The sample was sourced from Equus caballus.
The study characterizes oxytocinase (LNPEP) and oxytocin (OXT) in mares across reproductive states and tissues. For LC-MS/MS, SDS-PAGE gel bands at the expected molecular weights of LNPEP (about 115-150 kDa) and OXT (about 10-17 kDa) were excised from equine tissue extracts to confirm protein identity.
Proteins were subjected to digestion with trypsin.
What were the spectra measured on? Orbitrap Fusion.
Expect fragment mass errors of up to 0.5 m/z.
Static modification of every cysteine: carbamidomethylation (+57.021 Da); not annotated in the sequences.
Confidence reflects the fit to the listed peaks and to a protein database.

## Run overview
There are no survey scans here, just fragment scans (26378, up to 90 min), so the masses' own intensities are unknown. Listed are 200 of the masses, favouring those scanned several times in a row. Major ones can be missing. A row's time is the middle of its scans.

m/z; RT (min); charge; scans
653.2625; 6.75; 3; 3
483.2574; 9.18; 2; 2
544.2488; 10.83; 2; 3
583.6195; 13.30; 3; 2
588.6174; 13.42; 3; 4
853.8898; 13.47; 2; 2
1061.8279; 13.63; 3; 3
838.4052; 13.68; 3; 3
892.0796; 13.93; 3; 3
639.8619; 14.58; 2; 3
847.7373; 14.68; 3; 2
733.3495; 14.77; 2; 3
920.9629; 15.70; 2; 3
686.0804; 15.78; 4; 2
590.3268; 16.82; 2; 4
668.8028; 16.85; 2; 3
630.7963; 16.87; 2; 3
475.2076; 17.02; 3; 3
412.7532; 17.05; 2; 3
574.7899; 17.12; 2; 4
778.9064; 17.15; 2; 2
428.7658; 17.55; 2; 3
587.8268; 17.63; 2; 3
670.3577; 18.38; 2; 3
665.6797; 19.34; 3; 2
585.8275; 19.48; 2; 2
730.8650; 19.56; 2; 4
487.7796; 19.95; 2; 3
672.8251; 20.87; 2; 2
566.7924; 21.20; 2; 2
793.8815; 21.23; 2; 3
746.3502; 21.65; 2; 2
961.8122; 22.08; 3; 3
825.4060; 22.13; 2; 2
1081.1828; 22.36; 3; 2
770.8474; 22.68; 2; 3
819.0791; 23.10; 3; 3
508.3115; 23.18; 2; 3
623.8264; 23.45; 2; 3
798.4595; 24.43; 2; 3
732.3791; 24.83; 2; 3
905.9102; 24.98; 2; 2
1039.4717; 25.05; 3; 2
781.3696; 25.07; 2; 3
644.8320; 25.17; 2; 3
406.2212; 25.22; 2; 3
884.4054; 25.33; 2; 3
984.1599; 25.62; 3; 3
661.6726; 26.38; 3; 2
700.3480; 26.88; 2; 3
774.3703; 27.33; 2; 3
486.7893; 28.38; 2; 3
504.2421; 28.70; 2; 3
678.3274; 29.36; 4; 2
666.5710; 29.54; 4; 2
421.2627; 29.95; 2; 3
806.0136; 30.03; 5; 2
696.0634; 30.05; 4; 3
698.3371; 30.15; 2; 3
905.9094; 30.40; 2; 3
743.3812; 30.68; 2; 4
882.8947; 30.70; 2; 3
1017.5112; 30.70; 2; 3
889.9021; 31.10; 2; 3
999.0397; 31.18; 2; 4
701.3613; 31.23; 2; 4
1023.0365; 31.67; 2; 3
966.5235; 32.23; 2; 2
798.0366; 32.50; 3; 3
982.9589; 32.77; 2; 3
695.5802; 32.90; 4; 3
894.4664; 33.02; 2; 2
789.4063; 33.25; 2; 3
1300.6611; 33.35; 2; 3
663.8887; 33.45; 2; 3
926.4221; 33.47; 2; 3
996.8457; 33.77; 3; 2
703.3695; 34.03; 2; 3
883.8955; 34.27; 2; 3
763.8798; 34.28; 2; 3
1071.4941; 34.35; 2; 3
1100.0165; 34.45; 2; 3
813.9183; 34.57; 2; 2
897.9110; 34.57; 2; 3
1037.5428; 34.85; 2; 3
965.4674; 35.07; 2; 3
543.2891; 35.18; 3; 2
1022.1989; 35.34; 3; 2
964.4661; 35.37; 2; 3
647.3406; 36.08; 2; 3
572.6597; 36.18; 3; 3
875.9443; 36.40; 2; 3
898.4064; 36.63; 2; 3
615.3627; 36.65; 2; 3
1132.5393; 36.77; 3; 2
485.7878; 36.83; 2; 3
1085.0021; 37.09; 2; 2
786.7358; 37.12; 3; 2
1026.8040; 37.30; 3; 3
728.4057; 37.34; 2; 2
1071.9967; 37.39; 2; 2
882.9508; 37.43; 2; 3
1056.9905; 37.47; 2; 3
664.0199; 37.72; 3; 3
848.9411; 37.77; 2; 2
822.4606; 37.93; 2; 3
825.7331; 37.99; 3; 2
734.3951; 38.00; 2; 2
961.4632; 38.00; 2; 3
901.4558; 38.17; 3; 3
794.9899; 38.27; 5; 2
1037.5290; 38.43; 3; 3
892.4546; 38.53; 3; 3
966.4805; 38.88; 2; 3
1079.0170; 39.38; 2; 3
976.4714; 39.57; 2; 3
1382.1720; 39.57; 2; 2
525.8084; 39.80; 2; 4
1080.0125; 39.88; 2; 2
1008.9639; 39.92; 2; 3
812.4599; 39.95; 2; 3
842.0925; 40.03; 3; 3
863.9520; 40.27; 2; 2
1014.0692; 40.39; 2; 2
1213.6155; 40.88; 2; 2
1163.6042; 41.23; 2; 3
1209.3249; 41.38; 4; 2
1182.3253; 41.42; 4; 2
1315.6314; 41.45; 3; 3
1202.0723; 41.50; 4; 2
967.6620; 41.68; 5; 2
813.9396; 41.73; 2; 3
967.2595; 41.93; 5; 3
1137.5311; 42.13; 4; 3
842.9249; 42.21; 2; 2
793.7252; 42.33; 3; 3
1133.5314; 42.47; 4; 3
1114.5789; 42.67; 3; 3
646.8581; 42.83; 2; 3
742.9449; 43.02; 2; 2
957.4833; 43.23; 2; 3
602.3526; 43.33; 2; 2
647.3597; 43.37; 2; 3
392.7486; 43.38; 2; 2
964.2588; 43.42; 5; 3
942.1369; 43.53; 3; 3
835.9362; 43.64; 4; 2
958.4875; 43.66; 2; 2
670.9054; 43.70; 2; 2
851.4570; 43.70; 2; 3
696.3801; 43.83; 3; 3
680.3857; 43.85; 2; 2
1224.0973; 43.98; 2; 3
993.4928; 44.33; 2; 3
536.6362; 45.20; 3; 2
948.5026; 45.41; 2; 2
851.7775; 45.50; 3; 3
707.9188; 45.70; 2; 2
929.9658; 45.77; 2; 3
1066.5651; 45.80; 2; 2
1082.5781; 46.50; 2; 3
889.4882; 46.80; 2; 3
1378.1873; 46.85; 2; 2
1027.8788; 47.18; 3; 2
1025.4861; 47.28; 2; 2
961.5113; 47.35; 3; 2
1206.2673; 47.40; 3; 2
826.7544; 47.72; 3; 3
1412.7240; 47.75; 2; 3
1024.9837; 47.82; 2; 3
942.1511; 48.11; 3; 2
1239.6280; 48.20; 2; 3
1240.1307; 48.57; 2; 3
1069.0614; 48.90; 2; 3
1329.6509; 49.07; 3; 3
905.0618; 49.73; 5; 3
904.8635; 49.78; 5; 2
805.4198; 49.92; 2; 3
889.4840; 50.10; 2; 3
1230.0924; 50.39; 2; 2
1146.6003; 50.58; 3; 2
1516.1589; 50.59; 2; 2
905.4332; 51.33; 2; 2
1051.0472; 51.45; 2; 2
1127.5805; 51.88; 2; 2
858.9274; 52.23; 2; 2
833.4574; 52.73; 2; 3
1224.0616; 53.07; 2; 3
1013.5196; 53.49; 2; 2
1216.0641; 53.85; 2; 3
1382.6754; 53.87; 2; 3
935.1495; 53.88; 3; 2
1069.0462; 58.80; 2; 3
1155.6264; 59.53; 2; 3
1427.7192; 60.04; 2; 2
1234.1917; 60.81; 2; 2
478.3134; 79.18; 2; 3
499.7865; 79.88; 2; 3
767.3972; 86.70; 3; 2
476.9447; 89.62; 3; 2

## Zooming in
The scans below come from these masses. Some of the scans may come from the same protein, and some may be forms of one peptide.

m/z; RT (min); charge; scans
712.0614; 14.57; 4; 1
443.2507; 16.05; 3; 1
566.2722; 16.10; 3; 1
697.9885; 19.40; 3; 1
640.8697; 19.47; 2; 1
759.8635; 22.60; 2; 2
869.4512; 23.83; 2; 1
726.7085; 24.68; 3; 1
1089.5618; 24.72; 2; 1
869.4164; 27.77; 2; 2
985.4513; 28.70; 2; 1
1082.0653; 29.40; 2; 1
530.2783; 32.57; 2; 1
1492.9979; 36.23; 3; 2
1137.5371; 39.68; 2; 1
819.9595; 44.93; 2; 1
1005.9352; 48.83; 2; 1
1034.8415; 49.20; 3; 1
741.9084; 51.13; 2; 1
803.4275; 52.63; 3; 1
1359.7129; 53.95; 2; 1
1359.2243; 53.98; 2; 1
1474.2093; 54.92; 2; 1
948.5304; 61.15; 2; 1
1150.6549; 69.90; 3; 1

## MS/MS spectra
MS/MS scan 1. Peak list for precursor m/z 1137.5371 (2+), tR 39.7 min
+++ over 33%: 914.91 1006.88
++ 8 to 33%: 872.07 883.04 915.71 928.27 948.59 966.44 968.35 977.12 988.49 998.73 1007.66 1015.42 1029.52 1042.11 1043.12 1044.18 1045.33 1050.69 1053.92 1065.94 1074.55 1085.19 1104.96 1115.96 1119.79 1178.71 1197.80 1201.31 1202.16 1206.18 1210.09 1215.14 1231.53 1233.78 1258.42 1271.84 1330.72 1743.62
Peak identities: 1015.42 (y9), 1231.53 (y11), 1330.72 (y12), 872.07 (y15^2+), 1044.18 (y19^2+), 1258.42 (b12), 1006.88 (b19^2+ or y18-H2O^2+)
Interpretation: ADGSSLPEWVTDNAGNLHFSR at M+1 0.70

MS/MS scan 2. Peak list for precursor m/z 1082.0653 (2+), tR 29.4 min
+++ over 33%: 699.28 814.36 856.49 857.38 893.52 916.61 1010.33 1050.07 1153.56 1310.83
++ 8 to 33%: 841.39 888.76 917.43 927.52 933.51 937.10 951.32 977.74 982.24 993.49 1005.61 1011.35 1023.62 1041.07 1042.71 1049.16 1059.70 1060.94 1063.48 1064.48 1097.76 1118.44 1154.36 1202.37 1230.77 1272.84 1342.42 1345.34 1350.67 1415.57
Peak identities: 993.49 (y8), 1064.48 (y9), 841.39 (b8)
Interpretation: VVNKAETVQEATFQMELPK at M+1 0.60

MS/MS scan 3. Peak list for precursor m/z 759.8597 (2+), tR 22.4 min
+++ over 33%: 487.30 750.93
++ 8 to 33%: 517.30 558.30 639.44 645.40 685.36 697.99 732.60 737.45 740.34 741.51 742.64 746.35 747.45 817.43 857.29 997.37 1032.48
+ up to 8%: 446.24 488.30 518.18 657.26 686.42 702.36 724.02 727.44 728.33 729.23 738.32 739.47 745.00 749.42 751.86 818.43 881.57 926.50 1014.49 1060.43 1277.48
Peak identities: 487.30 (y5), 558.30 (y6), 645.40 (y7), 746.35 (y8), 817.43 (y9), 1060.43 (y11), 1277.48 (y13), 639.44 (y13^2+), 702.36 (b6), 1032.48 (b10), 685.36 (b6-NH3), 857.29 (b8-NH3), 1014.49 (b10-H2O), 750.93 (prec-H2O^2+), 686.42 (b6-NH3 iso1), 818.43 (y9 iso1)
Interpretation: QLGCGWATSAPGSAR 0.99

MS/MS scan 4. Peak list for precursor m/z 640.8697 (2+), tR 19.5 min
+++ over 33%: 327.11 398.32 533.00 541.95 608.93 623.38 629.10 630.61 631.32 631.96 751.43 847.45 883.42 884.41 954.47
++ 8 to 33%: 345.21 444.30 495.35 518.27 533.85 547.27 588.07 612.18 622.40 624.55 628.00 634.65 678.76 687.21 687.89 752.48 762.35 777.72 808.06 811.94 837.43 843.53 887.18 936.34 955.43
Peak identities: 345.21 (y3), 444.30 (y4), 883.42 (y8), 954.47 (y9), 541.95 (y10^2+), 327.11 (b3), 398.32 (b4), 495.35 (b5), 623.38 (b6), 837.43 (b8), 631.96 (prec-H2O^2+), 624.55 (b6 iso1), 884.41 (y8 iso1), 955.43 (y9 iso1)
Interpretation: VVQAPQDVVVAR 0.99

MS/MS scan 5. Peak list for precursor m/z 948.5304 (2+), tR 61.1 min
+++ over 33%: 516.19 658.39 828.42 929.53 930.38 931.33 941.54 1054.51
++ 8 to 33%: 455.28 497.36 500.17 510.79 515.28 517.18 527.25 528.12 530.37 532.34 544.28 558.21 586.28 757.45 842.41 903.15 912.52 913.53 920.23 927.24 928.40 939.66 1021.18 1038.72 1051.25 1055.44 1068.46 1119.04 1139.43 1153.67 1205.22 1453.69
Peak identities: 530.37 (y4), 658.39 (y5), 757.45 (y6), 828.42 (y7), 941.54 (y8), 1054.51 (y9), 528.12 (y9^2+), 1153.67 (y10), 1453.69 (y13), 920.23 (y17^2+), 842.41 (b9), 1068.46 (b11), 1139.43 (b12), 939.66 (prec-H2O^2+), 1055.44 (y9 iso1)
Interpretation: GGTNINDAVLLAVQLLER 0.99

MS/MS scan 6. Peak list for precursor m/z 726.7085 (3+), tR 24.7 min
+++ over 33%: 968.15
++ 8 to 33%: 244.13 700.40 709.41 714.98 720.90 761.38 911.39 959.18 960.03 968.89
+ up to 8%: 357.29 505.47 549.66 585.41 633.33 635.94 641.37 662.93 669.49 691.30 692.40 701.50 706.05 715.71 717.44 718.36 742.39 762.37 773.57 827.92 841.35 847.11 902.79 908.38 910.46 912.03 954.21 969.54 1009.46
Peak identities: 244.13 (y2), 357.29 (y3), 633.33 (y5), 761.38 (y6), 908.38 (y7), 1009.46 (y8), 669.49 (y11^2+), 641.37 (b6), 742.39 (b7), 841.35 (b8), 969.54 (b9), 585.41 (b11^2+), 635.94 (b12^2+), 709.41 (b13^2+), 773.57 (b14^2+), 847.11 (b15^2+), 911.39 (b16^2+), 968.15 (b17^2+), 700.40 (b13-H2O^2+), 959.18 (b17-H2O^2+), 720.90 (prec-H2O^3+), 762.37 (y6 iso1)
Interpretation: VVNKAETVQEATFQM(ox)ELPK 0.99

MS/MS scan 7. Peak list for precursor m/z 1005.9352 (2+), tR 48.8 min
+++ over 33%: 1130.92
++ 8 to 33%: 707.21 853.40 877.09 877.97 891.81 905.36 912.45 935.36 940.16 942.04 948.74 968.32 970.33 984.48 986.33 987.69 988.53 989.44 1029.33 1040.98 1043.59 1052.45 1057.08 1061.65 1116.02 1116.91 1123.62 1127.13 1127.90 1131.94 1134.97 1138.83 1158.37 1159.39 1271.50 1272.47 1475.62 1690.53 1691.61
Peak identities: 1043.59 (y9), 1158.37 (y10), 1271.50 (y11), 1475.62 (y13), 942.04 (y16^2+), 853.40 (b8), 968.32 (b9), 1690.53 (b15), 1159.39 (y10 iso1), 1272.47 (y11 iso1), 1691.61 (b15 iso1)
Interpretation: GAEYDGFLDEFM(ox)EAVSSK 0.90

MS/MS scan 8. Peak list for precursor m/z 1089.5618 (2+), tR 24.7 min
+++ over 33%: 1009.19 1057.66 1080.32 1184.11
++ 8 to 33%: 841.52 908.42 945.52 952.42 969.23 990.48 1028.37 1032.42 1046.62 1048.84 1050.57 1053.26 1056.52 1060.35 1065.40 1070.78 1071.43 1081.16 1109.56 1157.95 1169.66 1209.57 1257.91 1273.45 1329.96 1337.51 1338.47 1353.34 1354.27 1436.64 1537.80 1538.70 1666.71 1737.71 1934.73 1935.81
Same neutral mass as scan 6, in a different charge state and at about the same time. The peaks in common include that scan's b8, b9, y7 and y8.
Peak identities: 908.42 (y7), 1009.19 (y8), 1209.57 (y10), 1337.51 (y11), 1436.64 (y12), 1537.80 (y13), 1666.71 (y14), 1737.71 (y15), 990.48 (y17^2+), 841.52 (b8), 969.23 (b9), 1169.66 (b11), 1934.73 (b17), 952.42 (b9-NH3), 1338.47 (y11 iso1), 1538.70 (y13 iso1), 1935.81 (b17 iso1)
Interpretation: VVNKAETVQEATFQM(ox)ELPK 0.99

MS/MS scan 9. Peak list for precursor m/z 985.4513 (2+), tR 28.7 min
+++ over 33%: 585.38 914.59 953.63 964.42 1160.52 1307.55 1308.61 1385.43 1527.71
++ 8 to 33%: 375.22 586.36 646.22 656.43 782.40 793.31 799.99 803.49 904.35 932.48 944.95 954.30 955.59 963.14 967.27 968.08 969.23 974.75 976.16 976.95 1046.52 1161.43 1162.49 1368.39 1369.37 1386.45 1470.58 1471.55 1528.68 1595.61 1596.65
Peak identities: 375.22 (y3), 585.38 (y5), 656.43 (y6), 803.49 (y7), 932.48 (y8), 1046.52 (y9), 1160.52 (y10), 1307.55 (y11), 1470.58 (y12), 1527.71 (y13), 799.99 (y14^2+), 914.59 (y16^2+), 1385.43 (b13), 1595.61 (b15), 646.22 (b7-NH3), 793.31 (b8-NH3), 782.40 (a8), 586.36 (y5 iso1), 1161.43 (y10 iso1), 1308.61 (y11 iso1), 1386.45 (b13 iso1), 1471.55 (y12 iso1), 1528.68 (y13 iso1), 1596.65 (b15 iso1)
Interpretation: AANDAGYFNNEM(ox)APIEVK 0.99

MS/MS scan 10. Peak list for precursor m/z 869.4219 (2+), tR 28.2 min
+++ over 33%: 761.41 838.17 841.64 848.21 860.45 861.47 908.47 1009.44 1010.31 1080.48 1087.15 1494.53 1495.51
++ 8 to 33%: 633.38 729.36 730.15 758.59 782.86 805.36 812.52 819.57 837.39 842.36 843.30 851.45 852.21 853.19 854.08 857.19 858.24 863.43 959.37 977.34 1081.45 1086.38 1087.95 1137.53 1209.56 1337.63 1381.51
Compared with scan 6, the neutral mass is about 440.27 Da lighter. Shared peaks include scan 6's y5, y6, y7 and y8.
Peak identities: 633.38 (y5), 761.41 (y6), 908.47 (y7), 1009.44 (y8), 1080.48 (y9), 1209.56 (y10), 1337.63 (y11), 729.36 (b7), 977.34 (b9), 1381.51 (b12), 1494.53 (b13), 959.37 (b9-H2O), 860.45 (prec-H2O^2+), 1010.31 (y8 iso1), 1081.45 (y9 iso1), 1495.51 (b13 iso1)
Interpretation: AETVQEATFQM(ox)ELPK 0.99

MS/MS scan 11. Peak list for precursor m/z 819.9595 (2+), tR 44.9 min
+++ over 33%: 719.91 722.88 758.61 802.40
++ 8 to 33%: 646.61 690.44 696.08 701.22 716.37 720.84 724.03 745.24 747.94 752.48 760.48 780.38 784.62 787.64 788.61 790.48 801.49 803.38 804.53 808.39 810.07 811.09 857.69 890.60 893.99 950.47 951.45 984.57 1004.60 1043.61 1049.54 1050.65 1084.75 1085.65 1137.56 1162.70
Peak identities: 950.47 (y7), 1049.54 (y8), 1162.70 (y9), 646.61 (y10^2+), 719.91 (y11^2+), 811.09 (prec-H2O^2+), 951.45 (y7 iso1), 1050.65 (y8 iso1)
Interpretation: VTFELVYEELLKR 0.90

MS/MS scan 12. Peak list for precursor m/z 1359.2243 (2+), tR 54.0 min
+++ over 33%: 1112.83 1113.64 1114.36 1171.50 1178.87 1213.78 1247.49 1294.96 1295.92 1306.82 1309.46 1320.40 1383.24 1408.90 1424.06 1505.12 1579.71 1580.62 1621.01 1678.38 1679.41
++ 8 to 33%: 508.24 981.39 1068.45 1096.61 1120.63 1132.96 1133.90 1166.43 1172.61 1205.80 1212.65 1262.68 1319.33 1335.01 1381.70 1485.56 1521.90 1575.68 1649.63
Peak identities: 981.39 (y9), 1068.45 (y10), 1579.71 (y15), 1096.61 (y21^2+), 1521.90 (b15), 1649.63 (b16), 1120.63 (b11-H2O), 508.24 (y4 or b5-H2O), 1408.90 (y13 or b14), 1580.62 (y15 iso1)
Interpretation: VSPEIVDSVIVGNVLQSSSDAIYVAR 0.90

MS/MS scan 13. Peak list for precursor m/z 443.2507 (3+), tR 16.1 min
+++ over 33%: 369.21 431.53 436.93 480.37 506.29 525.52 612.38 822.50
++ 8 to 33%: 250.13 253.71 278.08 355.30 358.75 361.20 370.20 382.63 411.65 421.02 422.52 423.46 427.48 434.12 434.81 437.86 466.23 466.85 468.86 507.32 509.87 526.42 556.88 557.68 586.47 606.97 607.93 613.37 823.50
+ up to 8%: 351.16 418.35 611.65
Peak identities: 369.21 (y3), 506.29 (y4), 253.71 (y4^2+), 358.75 (y6^2+), 586.47 (y11^2+), 361.20 (b3), 278.08 (b5^2+), 612.38 (b6), 355.30 (b7^2+), 822.50 (b8), 411.65 (b8^2+), 480.37 (b9^2+), 351.16 (y3-H2O), 370.20 (y3 iso1), 507.32 (y4 iso1), 613.37 (b6 iso1), 823.50 (b8 iso1)
Interpretation: RFGPPGPLHPPR 0.99

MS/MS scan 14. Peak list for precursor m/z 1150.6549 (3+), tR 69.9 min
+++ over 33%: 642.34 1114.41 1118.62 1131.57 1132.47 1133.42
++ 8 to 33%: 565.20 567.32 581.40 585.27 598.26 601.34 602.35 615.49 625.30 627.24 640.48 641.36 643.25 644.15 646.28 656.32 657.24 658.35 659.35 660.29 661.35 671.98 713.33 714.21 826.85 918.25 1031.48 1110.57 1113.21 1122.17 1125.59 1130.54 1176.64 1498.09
Peak identities: -
Interpretation: unknown

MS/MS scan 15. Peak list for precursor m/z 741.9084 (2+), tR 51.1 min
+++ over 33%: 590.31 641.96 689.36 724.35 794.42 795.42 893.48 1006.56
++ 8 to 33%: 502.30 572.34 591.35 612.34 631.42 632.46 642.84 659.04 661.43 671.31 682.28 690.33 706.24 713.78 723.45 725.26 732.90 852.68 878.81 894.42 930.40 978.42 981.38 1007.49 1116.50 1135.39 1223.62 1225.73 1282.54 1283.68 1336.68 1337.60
Relative to scan 11, this peptide measures about 156.10 Da lighter. Shifted by that mass, divided by the ion's charge: that scan's y7 to 794.42 (y6 here), y8 to 893.48 (y7 here), y9 to 1006.56 (y8 here), y11^2+ to 641.96 (y10^2+ here).
Peak identities: 502.30 (y4), 631.42 (y5), 794.42 (y6), 893.48 (y7), 1006.56 (y8), 1282.54 (y10), 641.96 (y10^2+), 590.31 (b5), 689.36 (b6), 981.38 (b8), 1223.62 (b10), 1336.68 (b11), 572.34 (b5-H2O), 671.31 (b6-H2O), 732.90 (prec-H2O^2+), 591.35 (b5 iso1), 632.46 (y5 iso1), 690.33 (b6 iso1), 795.42 (y6 iso1), 894.42 (y7 iso1), 1007.49 (y8 iso1), 1337.60 (b11 iso1)
Interpretation: VTFELVYEELLK 0.99

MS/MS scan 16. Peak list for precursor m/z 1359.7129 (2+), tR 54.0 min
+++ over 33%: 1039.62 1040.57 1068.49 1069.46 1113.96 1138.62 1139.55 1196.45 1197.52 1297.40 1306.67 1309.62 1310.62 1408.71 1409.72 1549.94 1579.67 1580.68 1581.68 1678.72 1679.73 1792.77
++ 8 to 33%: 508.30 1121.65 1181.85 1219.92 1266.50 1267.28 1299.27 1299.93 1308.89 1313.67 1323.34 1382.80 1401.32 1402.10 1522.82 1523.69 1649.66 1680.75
Peak identities: 508.30 (y4), 1068.49 (y10), 1196.45 (y11), 1309.62 (y12), 1408.71 (y13), 1523.69 (y14), 1580.68 (y15), 1679.73 (y16), 1792.77 (y17), 1266.50 (y24^2+), 1039.62 (b10), 1138.62 (b11), 1522.82 (b15), 1121.65 (b11-NH3), 1069.46 (y10 iso1), 1197.52 (y11 iso1), 1581.68 (y15 iso1), 1680.75 (y16 iso1)
Interpretation: VSPEIVDSVIVGN(deam)VLQSSSDAIYVAR 0.85

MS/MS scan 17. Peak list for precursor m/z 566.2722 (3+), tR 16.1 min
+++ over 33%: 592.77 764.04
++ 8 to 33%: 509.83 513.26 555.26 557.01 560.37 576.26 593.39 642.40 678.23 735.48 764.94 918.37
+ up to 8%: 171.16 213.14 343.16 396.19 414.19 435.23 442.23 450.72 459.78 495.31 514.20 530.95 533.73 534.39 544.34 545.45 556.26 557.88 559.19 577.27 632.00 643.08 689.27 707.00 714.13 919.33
Peak identities: 435.23 (y3), 678.23 (y6), 544.34 (y10^2+), 592.77 (y11^2+), 642.40 (y12^2+), 707.00 (y13^2+), 735.48 (y14^2+), 764.04 (y15^2+), 509.83 (y15^3+), 171.16 (b2), 414.19 (b5), 513.26 (b6), 632.00 (b14^2+), 396.19 (b5-H2O), 495.31 (b6-H2O), 560.37 (prec-H2O^3+), 514.20 (b6 iso1)
Interpretation: GLGGEVPGSHQGADPYR 0.99

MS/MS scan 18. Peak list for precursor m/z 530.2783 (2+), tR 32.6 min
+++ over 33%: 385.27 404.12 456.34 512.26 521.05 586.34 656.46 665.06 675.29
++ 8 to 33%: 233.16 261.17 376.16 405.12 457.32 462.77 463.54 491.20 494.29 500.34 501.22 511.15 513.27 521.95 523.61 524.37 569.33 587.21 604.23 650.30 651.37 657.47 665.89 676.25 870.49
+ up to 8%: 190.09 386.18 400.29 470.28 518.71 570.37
Peak identities: 385.27 (y3), 456.34 (y4), 569.33 (y5), 656.46 (y6), 870.49 (y8), 190.09 (b1), 404.12 (b3), 491.20 (b4), 604.23 (b5), 675.29 (b6), 586.34 (b5-H2O), 376.16 (a3), 521.05 (prec-H2O^2+), 405.12 (b3 iso1), 457.32 (y4 iso1), 570.37 (y5 iso1), 587.21 (b5-H2O iso1), 657.47 (y6 iso1), 676.25 (b6 iso1)
Interpretation: (ac)-M(ox)DVSIAPLR 0.99

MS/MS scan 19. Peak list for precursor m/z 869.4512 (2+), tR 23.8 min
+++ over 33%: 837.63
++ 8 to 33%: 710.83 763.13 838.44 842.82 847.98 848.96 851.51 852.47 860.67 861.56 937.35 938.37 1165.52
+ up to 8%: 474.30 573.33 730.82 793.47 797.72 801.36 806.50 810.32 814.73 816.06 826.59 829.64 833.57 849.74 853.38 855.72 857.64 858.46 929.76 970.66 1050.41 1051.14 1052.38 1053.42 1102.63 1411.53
Peak identities: 937.35 (y9), 1052.38 (y10), 1165.52 (y11), 1411.53 (y13), 763.13 (y14^2+), 474.30 (b4), 573.33 (b5), 801.36 (b7), 860.67 (prec-H2O^2+), 938.37 (y9 iso1), 1053.42 (y10 iso1)
Interpretation: NVIFVIDQSGSM(ox)AGRK 0.90

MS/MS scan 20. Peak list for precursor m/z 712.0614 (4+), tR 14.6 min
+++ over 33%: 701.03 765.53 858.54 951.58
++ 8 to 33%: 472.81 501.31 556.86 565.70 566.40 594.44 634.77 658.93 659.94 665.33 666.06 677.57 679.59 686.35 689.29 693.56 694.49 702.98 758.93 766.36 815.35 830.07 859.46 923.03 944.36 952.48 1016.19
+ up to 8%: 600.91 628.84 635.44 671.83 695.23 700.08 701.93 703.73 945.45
Peak identities: 600.91 (y10^2+), 665.33 (y11^2+), 701.03 (y12^2+), 765.53 (y13^2+), 830.07 (y14^2+), 858.54 (y15^2+), 923.03 (y16^2+), 951.58 (y17^2+), 634.77 (y17^3+), 1016.19 (y18^2+), 686.35 (b6), 815.35 (b7), 944.36 (b8), 472.81 (b8^2+), 501.31 (b9^2+), 565.70 (b10^2+), 594.44 (b11^2+), 658.93 (b12^2+), 758.93 (b14^2+)
Interpretation: VREEGDEEGEGEEAEDEEQRGPELK 0.90

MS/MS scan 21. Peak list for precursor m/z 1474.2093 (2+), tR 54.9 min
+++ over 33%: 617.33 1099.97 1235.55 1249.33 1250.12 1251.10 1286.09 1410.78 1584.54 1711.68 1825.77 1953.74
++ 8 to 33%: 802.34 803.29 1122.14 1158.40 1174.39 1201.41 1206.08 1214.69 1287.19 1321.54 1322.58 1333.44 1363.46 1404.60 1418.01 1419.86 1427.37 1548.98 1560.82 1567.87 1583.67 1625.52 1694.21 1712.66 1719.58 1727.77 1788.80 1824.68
Peak identities: 617.33 (y5), 802.34 (y7), 1158.40 (y10), 1321.54 (y11), 1583.67 (y13), 1711.68 (y14), 1824.68 (y15), 1122.14 (b10), 1235.55 (b11), 1363.46 (b12), 1625.52 (b14), 1788.80 (b15), 1712.66 (y14 iso1), 1825.77 (y15 iso1)
Interpretation: IYEDSDSALQLQDFYQEVANPLLM(ox)K at M+1 0.75; else IYEDSDSALQLQDFYQEVANP(ox)LLMK at M+1 0.15
The peaks do not settle the modification site.

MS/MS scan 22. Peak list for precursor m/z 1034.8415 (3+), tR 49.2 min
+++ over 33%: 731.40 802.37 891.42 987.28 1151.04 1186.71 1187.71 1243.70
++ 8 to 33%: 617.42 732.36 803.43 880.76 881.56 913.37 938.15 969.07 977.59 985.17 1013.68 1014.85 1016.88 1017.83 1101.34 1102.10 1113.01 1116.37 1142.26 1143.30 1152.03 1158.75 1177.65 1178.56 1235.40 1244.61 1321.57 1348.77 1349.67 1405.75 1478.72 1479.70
Peak identities: 617.42 (y5), 731.40 (y6), 802.37 (y7), 1158.75 (y10), 1321.57 (y11), 913.37 (y15^2+), 1113.01 (y19^2+), 891.42 (b15^2+), 1101.34 (b18^2+), 1151.04 (b19^2+), 1186.71 (b20^2+), 1243.70 (b21^2+), 1348.77 (b23^2+), 1478.72 (b25^2+), 1142.26 (b19-H2O^2+), 1177.65 (b20-H2O^2+), 732.36 (y6 iso1), 803.43 (y7 iso1)
Interpretation: RIYEDSDSALQLQDFYQEVANPLLM(ox)K 0.90

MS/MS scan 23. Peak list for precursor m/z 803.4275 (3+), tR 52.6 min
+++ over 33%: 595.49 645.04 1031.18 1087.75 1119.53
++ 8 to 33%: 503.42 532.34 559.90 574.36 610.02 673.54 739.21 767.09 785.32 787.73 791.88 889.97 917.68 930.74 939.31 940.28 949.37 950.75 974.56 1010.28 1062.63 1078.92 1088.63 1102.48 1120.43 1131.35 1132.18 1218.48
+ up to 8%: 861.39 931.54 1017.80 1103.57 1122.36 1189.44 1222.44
Peak identities: 574.36 (y5), 1062.63 (y9), 1119.53 (y10), 1218.48 (y11), 610.02 (y11^2+), 503.42 (b9^2+), 559.90 (b10^2+), 1189.44 (b11), 595.49 (b11^2+), 645.04 (b12^2+), 673.54 (b13^2+), 861.39 (b16^2+), 917.68 (b17^2+), 974.56 (b18^2+), 1031.18 (b19^2+), 1087.75 (b20^2+), 1131.35 (b21^2+), 1102.48 (y10-NH3), 1122.36 (b21-H2O^2+), 1103.57 (y10-NH3 iso1), 1120.43 (y10 iso1)
Interpretation: HLDSDLNPLLAVGNCTLNLLSK at M+1 0.90

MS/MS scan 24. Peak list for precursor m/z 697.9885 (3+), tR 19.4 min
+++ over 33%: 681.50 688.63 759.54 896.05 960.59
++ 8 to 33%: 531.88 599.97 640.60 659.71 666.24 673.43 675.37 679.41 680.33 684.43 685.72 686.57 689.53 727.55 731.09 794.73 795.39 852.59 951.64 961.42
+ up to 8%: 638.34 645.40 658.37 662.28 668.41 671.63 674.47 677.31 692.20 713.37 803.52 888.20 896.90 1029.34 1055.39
Peak identities: 658.37 (y6), 599.97 (y11^2+), 681.50 (y12^2+), 731.09 (y13^2+), 759.54 (y14^2+), 794.73 (y15^2+), 852.59 (y16^2+), 896.05 (y17^2+), 960.59 (y18^2+), 713.37 (b8-H2O), 673.43 (b13-H2O^2+), 692.20 (prec-H2O^3+)
Interpretation: TAESDAGVYTCHAANLAGQR 0.90

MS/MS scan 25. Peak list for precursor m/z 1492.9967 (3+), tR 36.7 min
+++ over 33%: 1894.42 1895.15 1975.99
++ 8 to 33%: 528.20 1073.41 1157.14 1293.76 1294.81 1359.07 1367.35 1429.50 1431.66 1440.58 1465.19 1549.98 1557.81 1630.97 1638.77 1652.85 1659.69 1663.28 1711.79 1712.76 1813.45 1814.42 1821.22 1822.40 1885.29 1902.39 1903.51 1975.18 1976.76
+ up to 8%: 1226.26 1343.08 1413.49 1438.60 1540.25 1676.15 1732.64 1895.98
Peak identities: -
Interpretation: no peptide assigned

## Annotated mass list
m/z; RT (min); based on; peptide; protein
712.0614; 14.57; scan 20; VREEGDEEGEGEEAEDEEQRGPELK; SUPT6H
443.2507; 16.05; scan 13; RFGPPGPLHPPR; ITIH4
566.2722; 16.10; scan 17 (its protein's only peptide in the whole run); GLGGEVPGSHQGADPYR; TMEM205 (rests on one peptide)
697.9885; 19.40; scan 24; TAESDAGVYTCHAANLAGQR; PTK7
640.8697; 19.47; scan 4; VVQAPQDVVVAR; PTK7
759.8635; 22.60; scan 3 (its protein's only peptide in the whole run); QLGCGWATSAPGSAR; dmbt1 (rests on one peptide)
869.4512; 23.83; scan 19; NVIFVIDQSGSM(ox)AGRK; ITIH4
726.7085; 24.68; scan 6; VVNKAETVQEATFQM(ox)ELPK; ITIH4
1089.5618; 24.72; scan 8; VVNKAETVQEATFQM(ox)ELPK; ITIH4
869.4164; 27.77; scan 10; AETVQEATFQM(ox)ELPK; ITIH4
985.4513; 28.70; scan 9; AANDAGYFNNEM(ox)APIEVK; ACAA2
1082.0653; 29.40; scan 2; VVNKAETVQEATFQMELPK at M+1 (uncertain); ITIH4, if the peptide is right
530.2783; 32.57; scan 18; (ac)-M(ox)DVSIAPLR; ARL6IP5
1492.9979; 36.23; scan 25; not assigned; -
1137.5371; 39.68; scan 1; ADGSSLPEWVTDNAGNLHFSR at M+1 (uncertain); PTK7, if the peptide is right
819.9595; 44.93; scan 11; VTFELVYEELLKR; ITIH4
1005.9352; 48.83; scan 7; GAEYDGFLDEFM(ox)EAVSSK; ME1
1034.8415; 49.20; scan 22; RIYEDSDSALQLQDFYQEVANPLLM(ox)K; ITIH4
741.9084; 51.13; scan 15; VTFELVYEELLK; ITIH4
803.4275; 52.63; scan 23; HLDSDLNPLLAVGNCTLNLLSK at M+1; aldehyde oxidase (M1ZMP4)
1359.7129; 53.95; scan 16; VSPEIVDSVIVGN(deam)VLQSSSDAIYVAR; ACAA2
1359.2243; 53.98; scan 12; VSPEIVDSVIVGNVLQSSSDAIYVAR; ACAA2
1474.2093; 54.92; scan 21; IYEDSDSALQLQDFYQEVANPLLM(ox)K at M+1 (site uncertain); ITIH4
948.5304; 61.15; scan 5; GGTNINDAVLLAVQLLER; ITIH4
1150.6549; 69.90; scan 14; not assigned; -

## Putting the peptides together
- Scans 4 and 24: 2 peptides of Inactive tyrosine-protein kinase 7 (PTK7, A0A9L0RW16). These scans cover residues 252-263 and 406-425 of its 1095 residues. Scan 1 may belong here too.
- Scans 5, 6, 8, 10, 11, 13, 15, 19, 21 and 22: 9 peptides of Inter-alpha-trypsin inhibitor heavy chain 4 (ITIH4, A0A3Q2H3F6). These scans cover residues 133-151, 216-228, 350-365, 424-441, 515-540 and 727-738 of its 984 residues. Scan 2 may belong here too.
- Scans 9, 12 and 16: 2 peptides of Mitochondrial 3-ketoacyl-CoA thiolase-like protein (ACAA2, K9K2H8). These scans cover residues 46-71 and 192-209 of its 397 residues.